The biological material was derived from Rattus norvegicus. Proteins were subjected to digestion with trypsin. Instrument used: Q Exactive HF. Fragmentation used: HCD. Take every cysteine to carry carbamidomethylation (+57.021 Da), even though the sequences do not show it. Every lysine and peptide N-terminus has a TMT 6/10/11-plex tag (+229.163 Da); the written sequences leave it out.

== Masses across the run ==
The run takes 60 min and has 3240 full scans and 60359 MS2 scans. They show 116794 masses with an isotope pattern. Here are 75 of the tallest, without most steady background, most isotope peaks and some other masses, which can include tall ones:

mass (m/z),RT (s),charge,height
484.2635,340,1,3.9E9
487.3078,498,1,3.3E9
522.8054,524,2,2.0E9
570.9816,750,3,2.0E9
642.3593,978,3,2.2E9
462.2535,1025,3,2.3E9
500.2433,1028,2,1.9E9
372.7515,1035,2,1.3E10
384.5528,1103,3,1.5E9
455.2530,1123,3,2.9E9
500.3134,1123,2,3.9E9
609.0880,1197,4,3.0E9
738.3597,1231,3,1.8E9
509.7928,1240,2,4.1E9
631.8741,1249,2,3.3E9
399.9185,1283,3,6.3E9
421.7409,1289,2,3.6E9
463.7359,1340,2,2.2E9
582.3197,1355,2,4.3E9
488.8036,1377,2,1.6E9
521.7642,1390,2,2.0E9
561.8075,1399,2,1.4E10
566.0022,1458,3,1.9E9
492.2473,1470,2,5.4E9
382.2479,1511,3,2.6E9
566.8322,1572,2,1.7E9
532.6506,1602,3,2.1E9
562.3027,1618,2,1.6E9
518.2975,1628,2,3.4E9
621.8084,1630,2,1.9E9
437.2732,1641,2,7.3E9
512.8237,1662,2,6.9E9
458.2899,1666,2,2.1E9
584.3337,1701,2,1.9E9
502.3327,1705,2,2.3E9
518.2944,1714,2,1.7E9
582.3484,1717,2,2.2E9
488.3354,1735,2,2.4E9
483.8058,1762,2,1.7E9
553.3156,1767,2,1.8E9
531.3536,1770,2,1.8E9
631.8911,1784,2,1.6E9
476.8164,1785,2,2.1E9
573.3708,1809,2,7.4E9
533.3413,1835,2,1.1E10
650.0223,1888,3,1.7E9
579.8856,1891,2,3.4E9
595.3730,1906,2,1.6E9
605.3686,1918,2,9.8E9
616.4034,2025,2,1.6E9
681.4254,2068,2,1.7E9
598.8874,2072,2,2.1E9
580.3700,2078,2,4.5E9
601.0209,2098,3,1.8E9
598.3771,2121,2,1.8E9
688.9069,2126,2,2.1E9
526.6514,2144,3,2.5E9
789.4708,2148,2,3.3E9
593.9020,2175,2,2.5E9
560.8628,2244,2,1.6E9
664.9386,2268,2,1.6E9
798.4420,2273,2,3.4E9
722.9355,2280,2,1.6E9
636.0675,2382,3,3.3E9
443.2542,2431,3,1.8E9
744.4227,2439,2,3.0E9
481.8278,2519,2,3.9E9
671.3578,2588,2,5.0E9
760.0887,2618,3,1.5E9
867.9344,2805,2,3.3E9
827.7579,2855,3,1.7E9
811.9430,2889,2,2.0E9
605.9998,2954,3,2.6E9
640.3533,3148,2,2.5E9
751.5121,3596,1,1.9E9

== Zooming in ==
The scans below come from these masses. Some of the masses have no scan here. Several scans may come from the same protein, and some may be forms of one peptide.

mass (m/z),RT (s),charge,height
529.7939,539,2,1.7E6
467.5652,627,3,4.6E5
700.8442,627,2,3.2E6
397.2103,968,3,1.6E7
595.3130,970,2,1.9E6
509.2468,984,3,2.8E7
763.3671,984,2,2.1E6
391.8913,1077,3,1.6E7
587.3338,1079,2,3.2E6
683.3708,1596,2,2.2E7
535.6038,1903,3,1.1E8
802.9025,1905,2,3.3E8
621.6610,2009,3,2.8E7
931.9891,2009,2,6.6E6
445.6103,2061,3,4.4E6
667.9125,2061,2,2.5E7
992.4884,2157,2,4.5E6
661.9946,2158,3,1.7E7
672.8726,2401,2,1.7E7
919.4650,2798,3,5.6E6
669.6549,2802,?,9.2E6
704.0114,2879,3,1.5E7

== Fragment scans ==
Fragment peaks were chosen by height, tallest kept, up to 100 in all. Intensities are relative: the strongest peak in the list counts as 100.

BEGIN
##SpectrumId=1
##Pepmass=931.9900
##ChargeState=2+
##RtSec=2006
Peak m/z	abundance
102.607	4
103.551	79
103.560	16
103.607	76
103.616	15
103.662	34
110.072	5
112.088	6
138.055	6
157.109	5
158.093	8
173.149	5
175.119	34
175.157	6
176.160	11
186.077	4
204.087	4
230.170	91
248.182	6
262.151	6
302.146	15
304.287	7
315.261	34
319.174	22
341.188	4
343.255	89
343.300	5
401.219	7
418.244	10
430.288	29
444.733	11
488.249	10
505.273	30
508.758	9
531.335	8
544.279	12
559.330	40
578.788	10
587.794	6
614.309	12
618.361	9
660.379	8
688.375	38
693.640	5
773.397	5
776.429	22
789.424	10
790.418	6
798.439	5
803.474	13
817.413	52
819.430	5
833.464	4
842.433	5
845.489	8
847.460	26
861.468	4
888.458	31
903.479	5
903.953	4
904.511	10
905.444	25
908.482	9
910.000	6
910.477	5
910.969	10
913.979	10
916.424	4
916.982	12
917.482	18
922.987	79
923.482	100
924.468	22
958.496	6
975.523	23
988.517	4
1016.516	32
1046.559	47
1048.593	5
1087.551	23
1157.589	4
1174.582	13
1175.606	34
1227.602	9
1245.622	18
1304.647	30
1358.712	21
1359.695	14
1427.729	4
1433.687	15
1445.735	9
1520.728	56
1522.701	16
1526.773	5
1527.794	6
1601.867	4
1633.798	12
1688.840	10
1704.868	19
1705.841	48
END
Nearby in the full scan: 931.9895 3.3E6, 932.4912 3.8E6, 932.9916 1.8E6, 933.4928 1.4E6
Annotated peaks: 175.119 (y1 +R), 262.151 (y2 +S), 319.174 (y3 +G), 418.244 (y4 +V), 505.273 (y5 +S), 618.361 (y6 +I), 776.429 (y8 +SA), 847.460 (y9 +A), 975.523 (y10 +Q), 1046.559 (y11 +A), 1175.606 (y12 +E), 1304.647 (y13 +E), 1433.687 (y14 +E), 1520.728 (y15 +S), 343.255 (b1 +L), 430.288 (b2 +S), 559.330 (b3 +E), 688.375 (b4 +E), 817.413 (b5 +E), 888.458 (b6 +A), 1016.516 (b7 +Q), 1087.551 (b8 +A), 1174.582 (b9 +S), 1245.622 (b10 +A), 1358.712 (b11 +I), 1445.735 (b12 +S), 1688.840 (b15 +VGS), 157.109 (y1-18), 158.093 (y1-17), 302.146 (y3-17), 401.219 (y4-17), 488.249 (y5-17), 958.496 (y10-17), 1157.589 (y12-18), 1227.602 (b10-18), 1427.729 (b12-18), 1527.794 (b13-17), 315.261 (a1), 531.335 (a3), 660.379 (a4), 789.424 (a5), 988.517 (a7), 922.987 (precursor-18^2), 923.482 (precursor-17^2), 112.088 (immonium R-17), 230.170 (intact tag)
Best candidate: LSEEEAQASAISVGSR
Chance of being right: 0.99

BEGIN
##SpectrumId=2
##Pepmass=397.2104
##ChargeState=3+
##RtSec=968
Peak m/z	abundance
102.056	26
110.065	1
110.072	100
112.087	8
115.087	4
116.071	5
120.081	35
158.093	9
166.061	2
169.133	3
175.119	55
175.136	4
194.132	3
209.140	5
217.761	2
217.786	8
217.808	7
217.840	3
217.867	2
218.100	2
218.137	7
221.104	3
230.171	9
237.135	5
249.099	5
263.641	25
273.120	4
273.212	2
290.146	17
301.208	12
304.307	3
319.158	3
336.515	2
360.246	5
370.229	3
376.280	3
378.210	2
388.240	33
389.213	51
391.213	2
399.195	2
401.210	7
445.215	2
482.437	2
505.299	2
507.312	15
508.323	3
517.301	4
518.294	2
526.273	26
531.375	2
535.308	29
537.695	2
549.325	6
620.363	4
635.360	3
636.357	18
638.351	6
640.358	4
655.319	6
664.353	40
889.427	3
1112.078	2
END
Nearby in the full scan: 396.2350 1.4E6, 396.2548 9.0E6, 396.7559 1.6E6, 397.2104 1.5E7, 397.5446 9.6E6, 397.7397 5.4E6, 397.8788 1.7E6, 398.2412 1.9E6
Annotated peaks: 175.119 (y1 +R), 290.146 (y2 +D), 389.213 (y3 +V), 526.273 (y4 +H), 263.641 (y4^2), 655.319 (y5 +E), 889.427 (y7 +SF), 445.215 (y7^2), 301.208 (b1 +A), 388.240 (b2 +S), 535.308 (b3 +F), 664.353 (b4 +E), 401.210 (b5^2 +H), 158.093 (y1-17), 273.120 (y2-17), 319.158 (y5-18^2), 370.229 (b2-18), 517.301 (b3-18), 273.212 (a1), 360.246 (a2), 507.312 (a3), 636.357 (a4), 209.140 (internal HV-28), 237.135 (internal HV), 102.056 (immonium E), 110.072 (immonium H), 112.087 (immonium R-17), 120.081 (immonium F), 230.171 (intact tag)
Best candidate: ASFEHVDR
Chance of being right: 0.99

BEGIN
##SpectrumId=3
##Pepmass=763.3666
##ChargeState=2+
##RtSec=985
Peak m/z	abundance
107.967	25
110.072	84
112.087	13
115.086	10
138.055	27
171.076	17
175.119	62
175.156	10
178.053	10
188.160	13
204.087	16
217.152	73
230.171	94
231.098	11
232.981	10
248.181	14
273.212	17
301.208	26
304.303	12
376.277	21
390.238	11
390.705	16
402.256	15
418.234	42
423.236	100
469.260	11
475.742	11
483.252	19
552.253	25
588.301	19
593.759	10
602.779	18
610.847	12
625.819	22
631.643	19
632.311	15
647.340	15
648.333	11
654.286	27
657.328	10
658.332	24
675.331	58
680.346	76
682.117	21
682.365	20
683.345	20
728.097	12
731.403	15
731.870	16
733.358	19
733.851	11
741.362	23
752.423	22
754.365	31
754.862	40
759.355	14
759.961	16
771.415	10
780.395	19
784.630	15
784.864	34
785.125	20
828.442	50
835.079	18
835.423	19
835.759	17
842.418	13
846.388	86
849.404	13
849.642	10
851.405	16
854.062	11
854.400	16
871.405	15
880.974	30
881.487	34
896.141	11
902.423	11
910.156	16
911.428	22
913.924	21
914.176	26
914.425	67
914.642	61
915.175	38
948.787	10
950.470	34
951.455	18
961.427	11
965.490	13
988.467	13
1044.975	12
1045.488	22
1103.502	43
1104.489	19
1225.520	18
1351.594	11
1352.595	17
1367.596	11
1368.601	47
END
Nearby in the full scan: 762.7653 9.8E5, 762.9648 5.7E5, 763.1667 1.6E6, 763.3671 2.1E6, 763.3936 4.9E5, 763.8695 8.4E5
Annotated peaks: 175.119 (y1 +R), 423.236 (y3 +TF), 675.331 (y5 +HD), 846.388 (y7 +GN), 961.427 (y8 +D), 1225.520 (y10 +TY), 301.208 (b1 +A), 402.256 (b2 +T), 680.346 (b4 +YD), 851.405 (b6 +GN), 988.467 (b7 +H), 1103.502 (b8 +D), 552.253 (b8^2), 602.779 (b9^2 +T), 1351.594 (b10 +F), 273.212 (a1), 754.365 (precursor-18^2), 754.862 (precursor-17^2), 110.072 (immonium H), 112.087 (immonium R-17), 230.171 (intact tag), 1352.595 (b10 iso1)
Best candidate: ATYDGNHDTFR
Chance of being right: 0.99

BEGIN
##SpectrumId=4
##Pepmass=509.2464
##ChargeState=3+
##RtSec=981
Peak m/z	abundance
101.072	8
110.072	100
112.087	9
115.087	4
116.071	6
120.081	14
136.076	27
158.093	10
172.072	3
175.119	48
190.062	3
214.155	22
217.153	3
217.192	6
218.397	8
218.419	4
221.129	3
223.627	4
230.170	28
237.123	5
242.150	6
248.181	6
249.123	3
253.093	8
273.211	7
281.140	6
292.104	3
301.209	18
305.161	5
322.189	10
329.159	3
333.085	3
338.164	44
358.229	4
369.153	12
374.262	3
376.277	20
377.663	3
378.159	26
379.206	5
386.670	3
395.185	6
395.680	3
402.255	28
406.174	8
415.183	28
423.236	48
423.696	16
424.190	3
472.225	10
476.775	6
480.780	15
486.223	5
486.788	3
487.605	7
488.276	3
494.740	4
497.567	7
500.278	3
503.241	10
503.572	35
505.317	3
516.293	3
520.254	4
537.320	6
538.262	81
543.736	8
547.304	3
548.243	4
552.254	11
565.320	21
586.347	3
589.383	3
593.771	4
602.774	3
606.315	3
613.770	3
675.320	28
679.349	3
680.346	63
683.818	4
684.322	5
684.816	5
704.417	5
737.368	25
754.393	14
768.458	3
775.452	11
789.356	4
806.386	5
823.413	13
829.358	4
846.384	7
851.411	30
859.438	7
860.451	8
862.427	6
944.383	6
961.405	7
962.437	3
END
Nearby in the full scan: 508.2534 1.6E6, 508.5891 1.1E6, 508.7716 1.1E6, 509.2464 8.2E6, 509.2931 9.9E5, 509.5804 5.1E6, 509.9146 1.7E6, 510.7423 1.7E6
Same neutral mass as scan 3, at another charge and at about the same time. Recurring here: that scan's b6, b8^2, b9^2, y1, y3, y5, y7 and y8.
Annotated peaks: 175.119 (y1 +R), 322.189 (y2 +F), 423.236 (y3 +T), 538.262 (y4 +D), 675.320 (y5 +H), 338.164 (y5^2), 789.356 (y6 +N), 395.185 (y6^2), 846.384 (y7 +G), 423.696 (y7^2), 961.405 (y8 +D), 301.209 (b1 +A), 402.255 (b2 +T), 565.320 (b3 +Y), 680.346 (b4 +D), 737.368 (b5 +G), 851.411 (b6 +N), 494.740 (b7^2 +H), 552.254 (b8^2 +D), 602.774 (b9^2 +T), 158.093 (y1-17), 305.161 (y2-17), 520.254 (y4-18), 329.159 (y5-18^2), 386.670 (y6-17^2), 829.358 (y7-17), 415.183 (y7-17^2), 944.383 (y8-17), 547.304 (b3-18), 486.223 (b7-17^2), 543.736 (b8-17^2), 593.771 (b9-18^2), 273.211 (a1), 374.262 (a2), 537.320 (a3), 823.413 (a6), 503.241 (precursor-18^3), 503.572 (precursor-17^3), 172.072 (internal GN), 221.129 (internal TF-28), 249.123 (internal TF), 253.093 (internal HD), 110.072 (immonium H), 112.087 (immonium R-17), 120.081 (immonium F), 136.076 (immonium Y), 230.170 (intact tag)
Best candidate: ATYDGNHDTFR
Chance of being right: 0.99

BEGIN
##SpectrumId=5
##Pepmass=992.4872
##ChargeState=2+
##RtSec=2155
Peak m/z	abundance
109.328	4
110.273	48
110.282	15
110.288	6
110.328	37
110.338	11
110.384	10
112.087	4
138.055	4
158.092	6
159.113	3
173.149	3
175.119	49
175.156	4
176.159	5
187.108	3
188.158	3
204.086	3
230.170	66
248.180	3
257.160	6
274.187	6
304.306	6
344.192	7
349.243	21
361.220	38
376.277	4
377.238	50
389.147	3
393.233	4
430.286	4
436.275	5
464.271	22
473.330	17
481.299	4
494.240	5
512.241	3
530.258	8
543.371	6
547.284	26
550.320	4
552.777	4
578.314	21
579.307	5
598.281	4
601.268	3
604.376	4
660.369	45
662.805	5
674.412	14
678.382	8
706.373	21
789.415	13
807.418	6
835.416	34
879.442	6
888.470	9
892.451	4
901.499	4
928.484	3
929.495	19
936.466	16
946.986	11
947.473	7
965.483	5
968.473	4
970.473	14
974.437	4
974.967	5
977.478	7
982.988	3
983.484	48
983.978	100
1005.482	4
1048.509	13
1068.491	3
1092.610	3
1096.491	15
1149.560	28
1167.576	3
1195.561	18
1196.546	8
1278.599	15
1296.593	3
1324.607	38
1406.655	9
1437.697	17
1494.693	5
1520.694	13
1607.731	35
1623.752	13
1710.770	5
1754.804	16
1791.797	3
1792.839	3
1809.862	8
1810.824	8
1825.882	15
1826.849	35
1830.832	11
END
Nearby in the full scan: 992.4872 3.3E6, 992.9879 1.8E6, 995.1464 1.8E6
Annotated peaks: 175.119 (y1 +R), 274.187 (y2 +V), 361.220 (y3 +S), 547.284 (y5 +GE), 660.369 (y6 +I), 789.415 (y7 +E), 888.470 (y8 +V), 1048.509 (y9 +C), 1149.560 (y10 +T), 1278.599 (y11 +E), 1406.655 (y12 +Q), 1520.694 (y13 +N), 1607.731 (y14 +S), 377.238 (b1 +F), 464.271 (b2 +S), 578.314 (b3 +N), 706.373 (b4 +Q), 835.416 (b5 +E), 936.466 (b6 +T), 1096.491 (b7 +C), 1195.561 (b8 +V), 1324.607 (b9 +E), 1437.697 (b10 +I), 1623.752 (b12 +GE), 1710.770 (b13 +S), 1809.862 (b14 +V), 158.092 (y1-17), 257.160 (y2-17), 344.192 (y3-17), 530.258 (y5-17), 1792.839 (b14-17), 349.243 (a1), 436.275 (a2), 550.320 (a3), 678.382 (a4), 807.418 (a5), 983.484 (precursor-18^2), 983.978 (precursor-17^2), 159.113 (internal SV-28), 187.108 (internal SV), 389.147 (internal CVE), 112.087 (immonium R-17), 230.170 (intact tag)
Best candidate: FSNQETCVEIGESVR
Chance of being right: 0.99

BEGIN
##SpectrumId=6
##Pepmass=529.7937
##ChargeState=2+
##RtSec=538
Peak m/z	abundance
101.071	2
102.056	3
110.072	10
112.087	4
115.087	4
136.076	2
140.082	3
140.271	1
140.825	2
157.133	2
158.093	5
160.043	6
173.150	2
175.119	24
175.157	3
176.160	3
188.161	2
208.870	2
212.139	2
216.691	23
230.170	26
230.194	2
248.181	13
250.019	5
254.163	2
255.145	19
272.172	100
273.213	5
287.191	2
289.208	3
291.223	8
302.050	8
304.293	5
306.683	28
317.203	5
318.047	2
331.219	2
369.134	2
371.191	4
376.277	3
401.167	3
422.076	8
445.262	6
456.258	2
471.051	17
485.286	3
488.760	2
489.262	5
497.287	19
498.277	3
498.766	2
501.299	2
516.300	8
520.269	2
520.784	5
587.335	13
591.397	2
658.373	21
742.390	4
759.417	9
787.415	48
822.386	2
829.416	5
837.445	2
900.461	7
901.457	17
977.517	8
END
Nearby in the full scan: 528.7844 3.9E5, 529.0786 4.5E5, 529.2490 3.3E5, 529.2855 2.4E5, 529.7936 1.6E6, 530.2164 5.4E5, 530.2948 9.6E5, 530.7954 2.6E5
Annotated peaks: 175.119 (y1 +R), 272.172 (y2 +P), 742.390 (y8), 317.203 (b1 +S), 445.262 (b3 +GA), 516.300 (b4 +A), 587.335 (b5 +A), 658.373 (b6 +A), 787.415 (b7 +E), 158.093 (y1-17), 254.163 (y2-18), 255.145 (y2-17), 289.208 (a1), 759.417 (a7), 520.784 (precursor-18^2), 102.056 (immonium E), 112.087 (immonium R-17), 230.170 (intact tag)
Best candidate: SGAAAAEPR
Chance of being right: 0.99

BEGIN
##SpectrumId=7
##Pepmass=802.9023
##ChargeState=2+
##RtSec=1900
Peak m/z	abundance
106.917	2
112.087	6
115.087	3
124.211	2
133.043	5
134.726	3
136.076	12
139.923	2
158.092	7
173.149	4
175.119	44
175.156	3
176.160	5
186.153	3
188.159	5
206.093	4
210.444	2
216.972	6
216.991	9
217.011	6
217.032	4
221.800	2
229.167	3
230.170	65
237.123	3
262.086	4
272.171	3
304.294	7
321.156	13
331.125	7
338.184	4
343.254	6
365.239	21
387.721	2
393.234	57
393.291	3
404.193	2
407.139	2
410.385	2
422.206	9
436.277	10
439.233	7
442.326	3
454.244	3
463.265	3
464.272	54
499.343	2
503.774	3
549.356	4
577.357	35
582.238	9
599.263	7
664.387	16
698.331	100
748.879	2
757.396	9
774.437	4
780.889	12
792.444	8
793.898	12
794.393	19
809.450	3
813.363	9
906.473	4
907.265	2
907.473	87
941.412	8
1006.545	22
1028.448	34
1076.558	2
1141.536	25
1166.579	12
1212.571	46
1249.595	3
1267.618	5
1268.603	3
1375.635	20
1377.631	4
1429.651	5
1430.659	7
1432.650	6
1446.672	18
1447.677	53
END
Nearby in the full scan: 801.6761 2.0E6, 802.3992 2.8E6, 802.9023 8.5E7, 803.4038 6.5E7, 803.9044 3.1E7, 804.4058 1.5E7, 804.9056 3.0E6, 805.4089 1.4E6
Annotated peaks: 175.119 (y1 +R), 338.184 (y2 +Y), 439.233 (y3 +T), 599.263 (y4 +C), 698.331 (y5 +V), 813.363 (y6 +D), 941.412 (y7 +Q), 1028.448 (y8 +S), 1141.536 (y9 +L), 1212.571 (y10 +A), 393.234 (b1 +Y), 464.272 (b2 +A), 577.357 (b3 +L), 664.387 (b4 +S), 792.444 (b5 +Q), 907.473 (b6 +D), 1006.545 (b7 +V), 1166.579 (b8 +C), 1267.618 (b9 +T), 158.092 (y1-17), 321.156 (y2-17), 422.206 (y3-17), 582.238 (y4-17), 774.437 (b5-18), 365.239 (a1), 436.277 (a2), 549.356 (a3), 793.898 (precursor-18^2), 794.393 (precursor-17^2), 262.086 (internal CT), 331.125 (internal SQD), 112.087 (immonium R-17), 133.043 (immonium C(cam)), 136.076 (immonium Y), 230.170 (intact tag)
Best candidate: YALSQDVCTYR
Chance of being right: 0.99

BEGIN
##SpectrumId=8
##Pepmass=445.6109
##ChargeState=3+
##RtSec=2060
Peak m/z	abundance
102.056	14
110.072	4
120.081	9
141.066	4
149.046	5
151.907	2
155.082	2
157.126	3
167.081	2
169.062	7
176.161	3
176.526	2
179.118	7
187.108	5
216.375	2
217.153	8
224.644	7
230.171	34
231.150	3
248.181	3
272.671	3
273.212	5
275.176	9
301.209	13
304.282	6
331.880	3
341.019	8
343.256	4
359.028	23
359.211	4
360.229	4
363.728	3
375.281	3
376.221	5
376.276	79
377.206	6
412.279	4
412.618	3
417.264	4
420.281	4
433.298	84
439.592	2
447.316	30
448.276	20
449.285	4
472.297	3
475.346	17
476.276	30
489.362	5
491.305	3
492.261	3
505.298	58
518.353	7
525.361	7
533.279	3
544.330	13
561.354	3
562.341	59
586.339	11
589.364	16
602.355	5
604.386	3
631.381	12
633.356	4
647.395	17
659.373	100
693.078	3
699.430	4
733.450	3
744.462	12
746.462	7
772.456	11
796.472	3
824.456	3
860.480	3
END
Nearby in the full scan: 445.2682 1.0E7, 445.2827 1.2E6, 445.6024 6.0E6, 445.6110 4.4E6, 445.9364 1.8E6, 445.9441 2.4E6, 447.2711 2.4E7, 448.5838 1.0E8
Annotated peaks: 376.276 (y1 +K), 475.346 (y2 +V), 647.395 (y4 +GD), 746.462 (y5 +V), 377.206 (b1 +M[Oxidation]), 476.276 (b2 +V), 589.364 (b3 +L), 860.480 (b6 +VGD), 412.279 (b2-64), 525.361 (b3-64), 448.276 (a2), 230.171 (intact tag)
Best candidate: M[Oxidation]VLVGDVK
Chance of being right: 0.98

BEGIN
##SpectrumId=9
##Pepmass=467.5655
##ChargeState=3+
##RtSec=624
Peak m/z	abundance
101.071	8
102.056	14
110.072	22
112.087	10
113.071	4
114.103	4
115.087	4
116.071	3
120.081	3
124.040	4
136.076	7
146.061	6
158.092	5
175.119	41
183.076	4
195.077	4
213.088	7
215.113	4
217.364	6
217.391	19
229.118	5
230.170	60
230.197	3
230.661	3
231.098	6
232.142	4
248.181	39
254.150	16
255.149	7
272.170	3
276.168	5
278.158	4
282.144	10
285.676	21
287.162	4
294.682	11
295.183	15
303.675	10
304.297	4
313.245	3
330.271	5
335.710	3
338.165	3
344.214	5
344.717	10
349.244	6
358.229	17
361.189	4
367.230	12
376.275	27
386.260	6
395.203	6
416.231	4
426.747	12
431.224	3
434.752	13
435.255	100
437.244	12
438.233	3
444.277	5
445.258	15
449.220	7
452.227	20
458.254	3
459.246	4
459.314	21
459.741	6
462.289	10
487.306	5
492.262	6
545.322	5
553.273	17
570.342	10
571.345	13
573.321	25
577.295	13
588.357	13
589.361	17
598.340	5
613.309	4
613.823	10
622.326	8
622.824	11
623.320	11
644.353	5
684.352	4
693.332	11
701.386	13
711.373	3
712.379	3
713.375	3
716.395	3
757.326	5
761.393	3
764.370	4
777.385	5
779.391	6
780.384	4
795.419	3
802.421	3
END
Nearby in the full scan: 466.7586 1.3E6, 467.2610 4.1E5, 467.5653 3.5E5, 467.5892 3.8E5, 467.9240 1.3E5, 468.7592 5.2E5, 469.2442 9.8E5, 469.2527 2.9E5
Annotated peaks: 175.119 (y1 +R), 232.142 (y2 +G), 395.203 (y3 +Y), 452.227 (y4 +G), 553.273 (y5 +T), 757.326 (y7 +GM[Oxidation]), 358.229 (b2 +GA), 445.258 (b3 +S), 573.321 (b4 +Q), 644.353 (b5 +A), 701.386 (b6 +G), 158.092 (y1-17), 215.113 (y2-17), 693.332 (y7-64), 764.370 (y8-64), 684.352 (b6-17), 545.322 (a4), 101.071 (immonium Q), 112.087 (immonium R-17), 136.076 (immonium Y), 230.170 (intact tag)
Best candidate: GASQAGM[Oxidation]TGYGR
Chance of being right: 0.90

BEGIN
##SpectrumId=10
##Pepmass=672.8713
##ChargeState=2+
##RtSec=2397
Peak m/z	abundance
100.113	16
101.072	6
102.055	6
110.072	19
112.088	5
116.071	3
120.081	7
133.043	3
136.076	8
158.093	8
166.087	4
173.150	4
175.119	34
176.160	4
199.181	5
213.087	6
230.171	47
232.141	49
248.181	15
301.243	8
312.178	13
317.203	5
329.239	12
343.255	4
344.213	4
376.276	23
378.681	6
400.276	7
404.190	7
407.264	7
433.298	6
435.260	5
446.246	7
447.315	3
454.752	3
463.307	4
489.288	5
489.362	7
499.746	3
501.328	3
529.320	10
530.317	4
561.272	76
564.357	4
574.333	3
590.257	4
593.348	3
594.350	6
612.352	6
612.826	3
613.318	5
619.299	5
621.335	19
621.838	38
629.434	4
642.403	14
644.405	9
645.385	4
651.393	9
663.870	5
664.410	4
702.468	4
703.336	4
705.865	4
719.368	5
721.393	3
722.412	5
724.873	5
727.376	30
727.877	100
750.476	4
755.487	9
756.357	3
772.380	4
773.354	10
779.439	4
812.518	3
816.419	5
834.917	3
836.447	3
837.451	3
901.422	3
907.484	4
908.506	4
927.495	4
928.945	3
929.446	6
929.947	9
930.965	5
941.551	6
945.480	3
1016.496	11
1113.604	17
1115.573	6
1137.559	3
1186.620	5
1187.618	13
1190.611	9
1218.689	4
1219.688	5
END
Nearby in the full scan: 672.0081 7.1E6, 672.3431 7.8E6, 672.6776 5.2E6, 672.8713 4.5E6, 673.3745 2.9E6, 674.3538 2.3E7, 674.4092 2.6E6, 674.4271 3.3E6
Annotated peaks: 175.119 (y1 +R), 232.141 (y2 +G), 404.190 (y4 +GD), 590.257 (y6 +GE), 703.336 (y7 +L), 816.419 (y8 +L), 1016.496 (y10 +AE), 329.239 (b1 +V), 400.276 (b2 +A), 529.320 (b3 +E), 642.403 (b4 +L), 755.487 (b5 +L), 812.518 (b6 +G), 941.551 (b7 +E), 1113.604 (b9 +GD), 158.093 (y1-17), 499.746 (y10-18^2), 301.243 (a1), 501.328 (a3), 663.870 (precursor-18^2), 102.055 (immonium E), 112.088 (immonium R-17), 230.171 (intact tag)
Best candidate: VAELLGEGDGR
Chance of being right: 0.99

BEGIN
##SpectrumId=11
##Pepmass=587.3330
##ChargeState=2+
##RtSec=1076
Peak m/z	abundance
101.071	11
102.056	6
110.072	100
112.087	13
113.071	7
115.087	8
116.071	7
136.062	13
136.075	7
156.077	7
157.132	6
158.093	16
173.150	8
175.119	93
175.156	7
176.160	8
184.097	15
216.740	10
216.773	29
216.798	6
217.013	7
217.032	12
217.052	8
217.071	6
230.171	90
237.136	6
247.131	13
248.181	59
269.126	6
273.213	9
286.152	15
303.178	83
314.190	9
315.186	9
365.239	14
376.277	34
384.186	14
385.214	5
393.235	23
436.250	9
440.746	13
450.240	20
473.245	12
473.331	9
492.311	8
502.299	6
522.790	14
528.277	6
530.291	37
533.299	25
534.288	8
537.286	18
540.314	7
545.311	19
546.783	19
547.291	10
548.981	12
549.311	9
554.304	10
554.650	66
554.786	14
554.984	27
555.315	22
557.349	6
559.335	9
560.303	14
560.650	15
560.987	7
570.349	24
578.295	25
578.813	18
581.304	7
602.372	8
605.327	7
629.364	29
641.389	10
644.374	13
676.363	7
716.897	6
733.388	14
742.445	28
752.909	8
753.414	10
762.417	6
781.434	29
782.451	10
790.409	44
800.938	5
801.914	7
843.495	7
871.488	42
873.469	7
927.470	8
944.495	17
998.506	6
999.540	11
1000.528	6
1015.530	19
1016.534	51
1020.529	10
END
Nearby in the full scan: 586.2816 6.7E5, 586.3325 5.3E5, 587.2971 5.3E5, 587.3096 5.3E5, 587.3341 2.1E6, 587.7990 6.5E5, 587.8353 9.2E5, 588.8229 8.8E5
Annotated peaks: 175.119 (y1 +R), 303.178 (y2 +Q), 545.311 (y4 +LE), 644.374 (y5 +V), 781.434 (y6 +H), 393.235 (b1 +Y), 530.291 (b2 +H), 629.364 (b3 +V), 742.445 (b4 +L), 871.488 (b5 +E), 436.250 (b5^2), 999.540 (b6 +Q), 158.093 (y1-17), 286.152 (y2-17), 528.277 (y4-17), 365.239 (a1), 502.299 (a2), 843.495 (a5), 101.071 (immonium Q), 102.056 (immonium E), 110.072 (immonium H), 112.087 (immonium R-17), 136.075 (immonium Y), 230.171 (intact tag)
Best candidate: YHVLEQR
Chance of being right: 0.98

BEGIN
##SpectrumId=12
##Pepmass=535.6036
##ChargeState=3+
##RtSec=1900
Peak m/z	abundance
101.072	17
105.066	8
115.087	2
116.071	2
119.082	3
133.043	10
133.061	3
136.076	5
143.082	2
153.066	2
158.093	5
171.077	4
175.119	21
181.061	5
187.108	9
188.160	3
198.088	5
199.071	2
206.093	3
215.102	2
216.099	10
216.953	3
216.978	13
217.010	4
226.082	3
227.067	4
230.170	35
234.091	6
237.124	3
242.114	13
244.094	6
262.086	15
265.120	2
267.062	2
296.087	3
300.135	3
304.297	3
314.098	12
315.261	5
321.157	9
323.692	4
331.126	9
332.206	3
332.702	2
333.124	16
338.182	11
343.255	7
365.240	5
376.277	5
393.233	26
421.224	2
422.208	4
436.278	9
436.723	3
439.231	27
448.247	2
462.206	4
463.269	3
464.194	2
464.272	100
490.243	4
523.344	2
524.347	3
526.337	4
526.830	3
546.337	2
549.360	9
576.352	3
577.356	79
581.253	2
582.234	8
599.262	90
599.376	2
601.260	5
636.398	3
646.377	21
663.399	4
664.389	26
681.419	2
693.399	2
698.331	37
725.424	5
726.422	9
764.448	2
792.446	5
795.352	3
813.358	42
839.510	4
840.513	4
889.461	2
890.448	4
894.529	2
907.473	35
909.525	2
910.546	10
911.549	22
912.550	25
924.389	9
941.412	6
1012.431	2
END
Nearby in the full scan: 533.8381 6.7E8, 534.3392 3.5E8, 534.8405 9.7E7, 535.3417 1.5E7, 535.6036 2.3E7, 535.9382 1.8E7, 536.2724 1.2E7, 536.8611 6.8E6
Same neutral mass as scan 7, at another charge and at about the same time. The peaks in common include scan 7's b6, y1, y2, y3, y4, y5, y6 and y7.
Annotated peaks: 175.119 (y1 +R), 338.182 (y2 +Y), 439.231 (y3 +T), 599.262 (y4 +C), 300.135 (y4^2), 698.331 (y5 +V), 813.358 (y6 +D), 941.412 (y7 +Q), 393.233 (b1 +Y), 464.272 (b2 +A), 577.356 (b3 +L), 664.389 (b4 +S), 792.446 (b5 +Q), 907.473 (b6 +D), 158.093 (y1-17), 321.157 (y2-17), 421.224 (y3-18), 422.208 (y3-17), 581.253 (y4-18), 582.234 (y4-17), 795.352 (y6-18), 924.389 (y7-17), 462.206 (y7-18^2), 646.377 (b4-18), 889.461 (b6-18), 890.448 (b6-17), 365.240 (a1), 436.278 (a2), 549.360 (a3), 764.448 (a5), 187.108 (internal DV-28), 198.088 (internal SQ-18), 215.102 (internal DV), 216.099 (internal SQ), 234.091 (internal CT-28), 237.124 (internal TY-28), 244.094 (internal QD), 262.086 (internal CT), 265.120 (internal TY), 331.126 (internal SQD), 101.072 (immonium Q), 133.043 (immonium C(cam)), 136.076 (immonium Y), 230.170 (intact tag)
Best candidate: YALSQDVCTYR
Chance of being right: 0.99

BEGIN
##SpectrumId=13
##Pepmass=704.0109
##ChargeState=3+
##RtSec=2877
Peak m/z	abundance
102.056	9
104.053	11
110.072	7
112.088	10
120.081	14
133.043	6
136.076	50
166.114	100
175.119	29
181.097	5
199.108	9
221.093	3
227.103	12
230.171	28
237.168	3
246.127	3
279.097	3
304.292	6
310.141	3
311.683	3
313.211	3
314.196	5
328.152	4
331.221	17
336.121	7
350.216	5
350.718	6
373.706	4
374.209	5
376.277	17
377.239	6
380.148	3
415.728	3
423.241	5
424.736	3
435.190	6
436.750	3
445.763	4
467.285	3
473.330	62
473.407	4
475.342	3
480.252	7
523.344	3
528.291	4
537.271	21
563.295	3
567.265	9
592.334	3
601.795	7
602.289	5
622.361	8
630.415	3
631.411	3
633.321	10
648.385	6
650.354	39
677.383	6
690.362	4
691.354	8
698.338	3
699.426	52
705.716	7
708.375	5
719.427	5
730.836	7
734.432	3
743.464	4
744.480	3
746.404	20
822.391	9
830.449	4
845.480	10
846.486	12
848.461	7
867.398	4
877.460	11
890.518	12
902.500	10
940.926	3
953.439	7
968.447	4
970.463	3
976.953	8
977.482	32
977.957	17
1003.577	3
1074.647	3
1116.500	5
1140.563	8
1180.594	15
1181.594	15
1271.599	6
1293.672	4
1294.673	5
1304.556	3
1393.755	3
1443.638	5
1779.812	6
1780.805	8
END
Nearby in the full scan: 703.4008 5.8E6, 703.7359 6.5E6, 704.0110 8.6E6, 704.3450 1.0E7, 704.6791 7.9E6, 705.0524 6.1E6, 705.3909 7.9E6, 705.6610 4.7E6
Annotated peaks: 175.119 (y1 +R), 331.221 (y2 +R), 166.114 (y2^2), 708.375 (y5 +YVD), 970.463 (y7 +MM), 567.265 (y8^2 +Y), 730.836 (y11^2 +PTE), 867.398 (y13^2 +CI), 377.239 (b1 +F), 537.271 (b2 +C), 650.354 (b3 +I), 848.461 (b5 +PT), 1140.563 (b7 +EY), 1271.599 (b8 +M), 1779.812 (b12), 968.447 (b13^2 +R), 313.211 (y2-18), 314.196 (y2-17), 528.291 (y4-17), 690.362 (y5-18), 691.354 (y5-17), 822.391 (y6-17), 953.439 (y7-17), 1116.500 (y8-17), 1443.638 (y11-17), 830.449 (b5-18), 622.361 (a3), 698.338 (precursor-17^3), 181.097 (internal PT-18), 199.108 (internal PT), 310.141 (internal PTE-18), 328.152 (internal PTE), 102.056 (immonium E), 104.053 (immonium M), 112.088 (immonium R-17), 120.081 (immonium F), 133.043 (immonium C(cam)), 136.076 (immonium Y), 230.171 (intact tag), 1780.805 (b12 iso1)
Best candidate: FCIPTEYMMYVDRR
Chance of being right: 0.99

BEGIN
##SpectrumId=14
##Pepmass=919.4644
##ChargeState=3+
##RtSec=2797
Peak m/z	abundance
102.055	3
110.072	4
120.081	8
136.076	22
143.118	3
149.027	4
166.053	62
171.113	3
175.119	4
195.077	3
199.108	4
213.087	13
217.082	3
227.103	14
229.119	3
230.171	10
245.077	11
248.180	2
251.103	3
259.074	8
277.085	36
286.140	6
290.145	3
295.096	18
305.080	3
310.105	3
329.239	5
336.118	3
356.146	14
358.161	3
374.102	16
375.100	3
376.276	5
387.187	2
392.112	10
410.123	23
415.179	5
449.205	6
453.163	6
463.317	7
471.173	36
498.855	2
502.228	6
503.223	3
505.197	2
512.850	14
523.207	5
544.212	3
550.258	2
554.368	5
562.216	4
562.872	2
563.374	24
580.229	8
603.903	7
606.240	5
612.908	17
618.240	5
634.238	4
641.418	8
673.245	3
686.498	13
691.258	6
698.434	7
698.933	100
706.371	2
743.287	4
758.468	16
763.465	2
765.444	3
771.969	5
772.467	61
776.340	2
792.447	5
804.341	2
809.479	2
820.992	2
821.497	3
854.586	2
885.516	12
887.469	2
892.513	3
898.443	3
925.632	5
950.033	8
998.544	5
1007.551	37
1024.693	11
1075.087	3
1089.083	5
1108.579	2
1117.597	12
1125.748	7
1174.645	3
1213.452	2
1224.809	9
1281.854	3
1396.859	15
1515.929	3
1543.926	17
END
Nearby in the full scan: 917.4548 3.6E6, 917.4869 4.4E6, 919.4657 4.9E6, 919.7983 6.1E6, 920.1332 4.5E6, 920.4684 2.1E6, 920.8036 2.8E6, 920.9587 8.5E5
Annotated peaks: 166.053 (y1 +M[Oxidation]), 295.096 (y2 +E), 410.123 (y3 +D), 523.207 (y4 +L), 580.229 (y5 +G), 743.287 (y6 +Y), 1213.452 (y10), 329.239 (b1 +V), 686.498 (b2 +K), 854.586 (b4 +PA), 925.632 (b5 +A), 463.317 (b5^2), 1024.693 (b6 +V), 512.850 (b6^2), 1125.748 (b7 +T), 563.374 (b7^2), 1224.809 (b8 +V), 612.908 (b8^2), 641.418 (b9^2 +G), 1396.859 (b10 +D), 698.933 (b10^2), 1543.926 (b11 +F), 772.467 (b11^2), 820.992 (b12^2 +P), 885.516 (b13^2 +E), 950.033 (b14^2 +E), 1007.551 (b15^2 +D), 1089.083 (b16^2 +Y), 1117.597 (b17^2 +G), 277.085 (y2-18), 392.112 (y3-18), 505.197 (y4-18), 562.216 (y5-18), 554.368 (b7-18^2), 603.903 (b8-18^2), 763.465 (b11-18^2), 998.544 (b15-18^2), 1108.579 (b17-18^2), 1515.929 (a11), 143.118 (internal AV-28), 171.113 (internal AV), 199.108 (internal PE-28), 217.082 (internal ED-28), 227.103 (internal PE), 229.119 (internal LD), 245.077 (internal ED), 286.140 (internal GLD), 336.118 (internal DYG), 356.146 (internal PEE), 358.161 (internal LDE), 415.179 (internal GLDE), 449.205 (internal DYGL), 471.173 (internal PEED), 634.238 (internal PEEDY), 691.258 (internal PEEDYG), 102.055 (immonium E), 120.081 (immonium F), 136.076 (immonium Y), 230.171 (intact tag), 821.497 (b12^2 iso1)
Best candidate: VKPAAVTVGDFPEEDYGLDEM[Oxidation]
Chance of being right: 0.99

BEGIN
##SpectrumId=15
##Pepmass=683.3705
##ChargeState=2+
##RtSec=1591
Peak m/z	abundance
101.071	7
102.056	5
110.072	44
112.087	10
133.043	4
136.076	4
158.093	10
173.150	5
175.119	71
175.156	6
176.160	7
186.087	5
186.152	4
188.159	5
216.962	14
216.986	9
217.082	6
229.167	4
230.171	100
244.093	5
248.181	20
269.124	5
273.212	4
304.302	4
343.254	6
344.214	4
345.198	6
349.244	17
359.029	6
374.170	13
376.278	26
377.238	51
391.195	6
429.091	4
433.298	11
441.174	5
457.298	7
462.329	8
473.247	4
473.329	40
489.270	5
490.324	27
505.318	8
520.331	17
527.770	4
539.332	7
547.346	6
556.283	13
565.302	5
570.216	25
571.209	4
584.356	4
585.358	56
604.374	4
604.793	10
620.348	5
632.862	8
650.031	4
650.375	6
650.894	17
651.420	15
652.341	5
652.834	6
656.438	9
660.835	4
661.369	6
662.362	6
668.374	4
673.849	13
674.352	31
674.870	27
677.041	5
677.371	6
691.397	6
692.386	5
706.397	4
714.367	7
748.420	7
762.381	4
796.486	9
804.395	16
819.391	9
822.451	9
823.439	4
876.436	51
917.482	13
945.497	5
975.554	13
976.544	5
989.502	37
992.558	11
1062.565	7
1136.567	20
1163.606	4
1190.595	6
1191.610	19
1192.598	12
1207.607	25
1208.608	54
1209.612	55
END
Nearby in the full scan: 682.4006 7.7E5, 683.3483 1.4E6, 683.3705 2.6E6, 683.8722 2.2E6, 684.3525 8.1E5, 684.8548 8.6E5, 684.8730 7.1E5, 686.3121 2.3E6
Annotated peaks: 175.119 (y1 +R), 391.195 (y3 +SE), 762.381 (y7), 819.391 (y8 +G), 989.502 (y10 +IG), 377.238 (b1 +F), 490.324 (b2 +I), 547.346 (b3 +G), 604.374 (b4 +G), 691.397 (b5 +S), 748.420 (b6 +G), 975.554 (b8 +QV), 1062.565 (b9 +S), 1191.610 (b10 +E), 158.093 (y1-17), 374.170 (y3-17), 349.244 (a1), 462.329 (a2), 674.352 (precursor-18^2), 101.071 (immonium Q), 102.056 (immonium E), 112.087 (immonium R-17), 230.171 (intact tag)
Best candidate: FIGGSGQVSER
Chance of being right: 0.99

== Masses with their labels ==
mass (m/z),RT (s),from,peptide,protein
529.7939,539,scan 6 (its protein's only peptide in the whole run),SGAAAAEPR,Ccdc92b (rests on one peptide)
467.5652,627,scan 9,GASQAGM[Oxidation]TGYGR,Tagln
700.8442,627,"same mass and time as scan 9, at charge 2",GASQAGM[Oxidation]TGYGR,Tagln
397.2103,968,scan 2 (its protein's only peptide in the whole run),ASFEHVDR,Mras (rests on one peptide)
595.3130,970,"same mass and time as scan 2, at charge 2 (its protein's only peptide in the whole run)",ASFEHVDR,Mras (rests on one peptide)
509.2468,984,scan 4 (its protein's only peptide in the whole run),ATYDGNHDTFR,Kdelr2 (or a close relative) (rests on one peptide)
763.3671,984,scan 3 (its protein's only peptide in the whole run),ATYDGNHDTFR,Kdelr2 (or a close relative) (rests on one peptide)
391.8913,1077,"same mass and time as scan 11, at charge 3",YHVLEQR,Nars2
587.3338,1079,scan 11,YHVLEQR,Nars2
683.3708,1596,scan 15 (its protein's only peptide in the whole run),FIGGSGQVSER,Maob (rests on one peptide)
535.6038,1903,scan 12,YALSQDVCTYR,Tshb
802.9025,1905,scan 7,YALSQDVCTYR,Tshb
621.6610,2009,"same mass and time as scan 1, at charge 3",LSEEEAQASAISVGSR,Tbcb
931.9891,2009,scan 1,LSEEEAQASAISVGSR,Tbcb
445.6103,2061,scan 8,M[Oxidation]VLVGDVK,Prps1 (or a close relative)
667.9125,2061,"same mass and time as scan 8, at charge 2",M[Oxidation]VLVGDVK,Prps1 (or a close relative)
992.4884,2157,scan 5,FSNQETCVEIGESVR,Prps1
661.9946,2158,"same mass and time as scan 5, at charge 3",FSNQETCVEIGESVR,Prps1
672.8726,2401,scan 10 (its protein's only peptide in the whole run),VAELLGEGDGR,Klc4 (rests on one peptide)
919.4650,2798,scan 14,VKPAAVTVGDFPEEDYGLDEM[Oxidation],Tbcb
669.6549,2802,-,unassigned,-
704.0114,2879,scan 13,FCIPTEYMMYVDRR,Tshb

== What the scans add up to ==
- Scans 1 and 14: 2 peptides of Tubulin-folding cofactor B (Tbcb, Q1RP74). These scans cover residues 149-164 and 224-244 of its 244 residues.
- Scans 5 and 8: 2 peptides of Ribose-phosphate pyrophosphokinase 1 (Prps1, P60892). These scans cover residues 35-49 and 205-212 of its 318 residues. 1 of the peptides could also come from a close relative.
- Scans 7, 12 and 13: 2 peptides of Thyrotropin subunit beta (Tshb, P04652). These scans cover residues 21-34 and 65-75 of its 138 residues.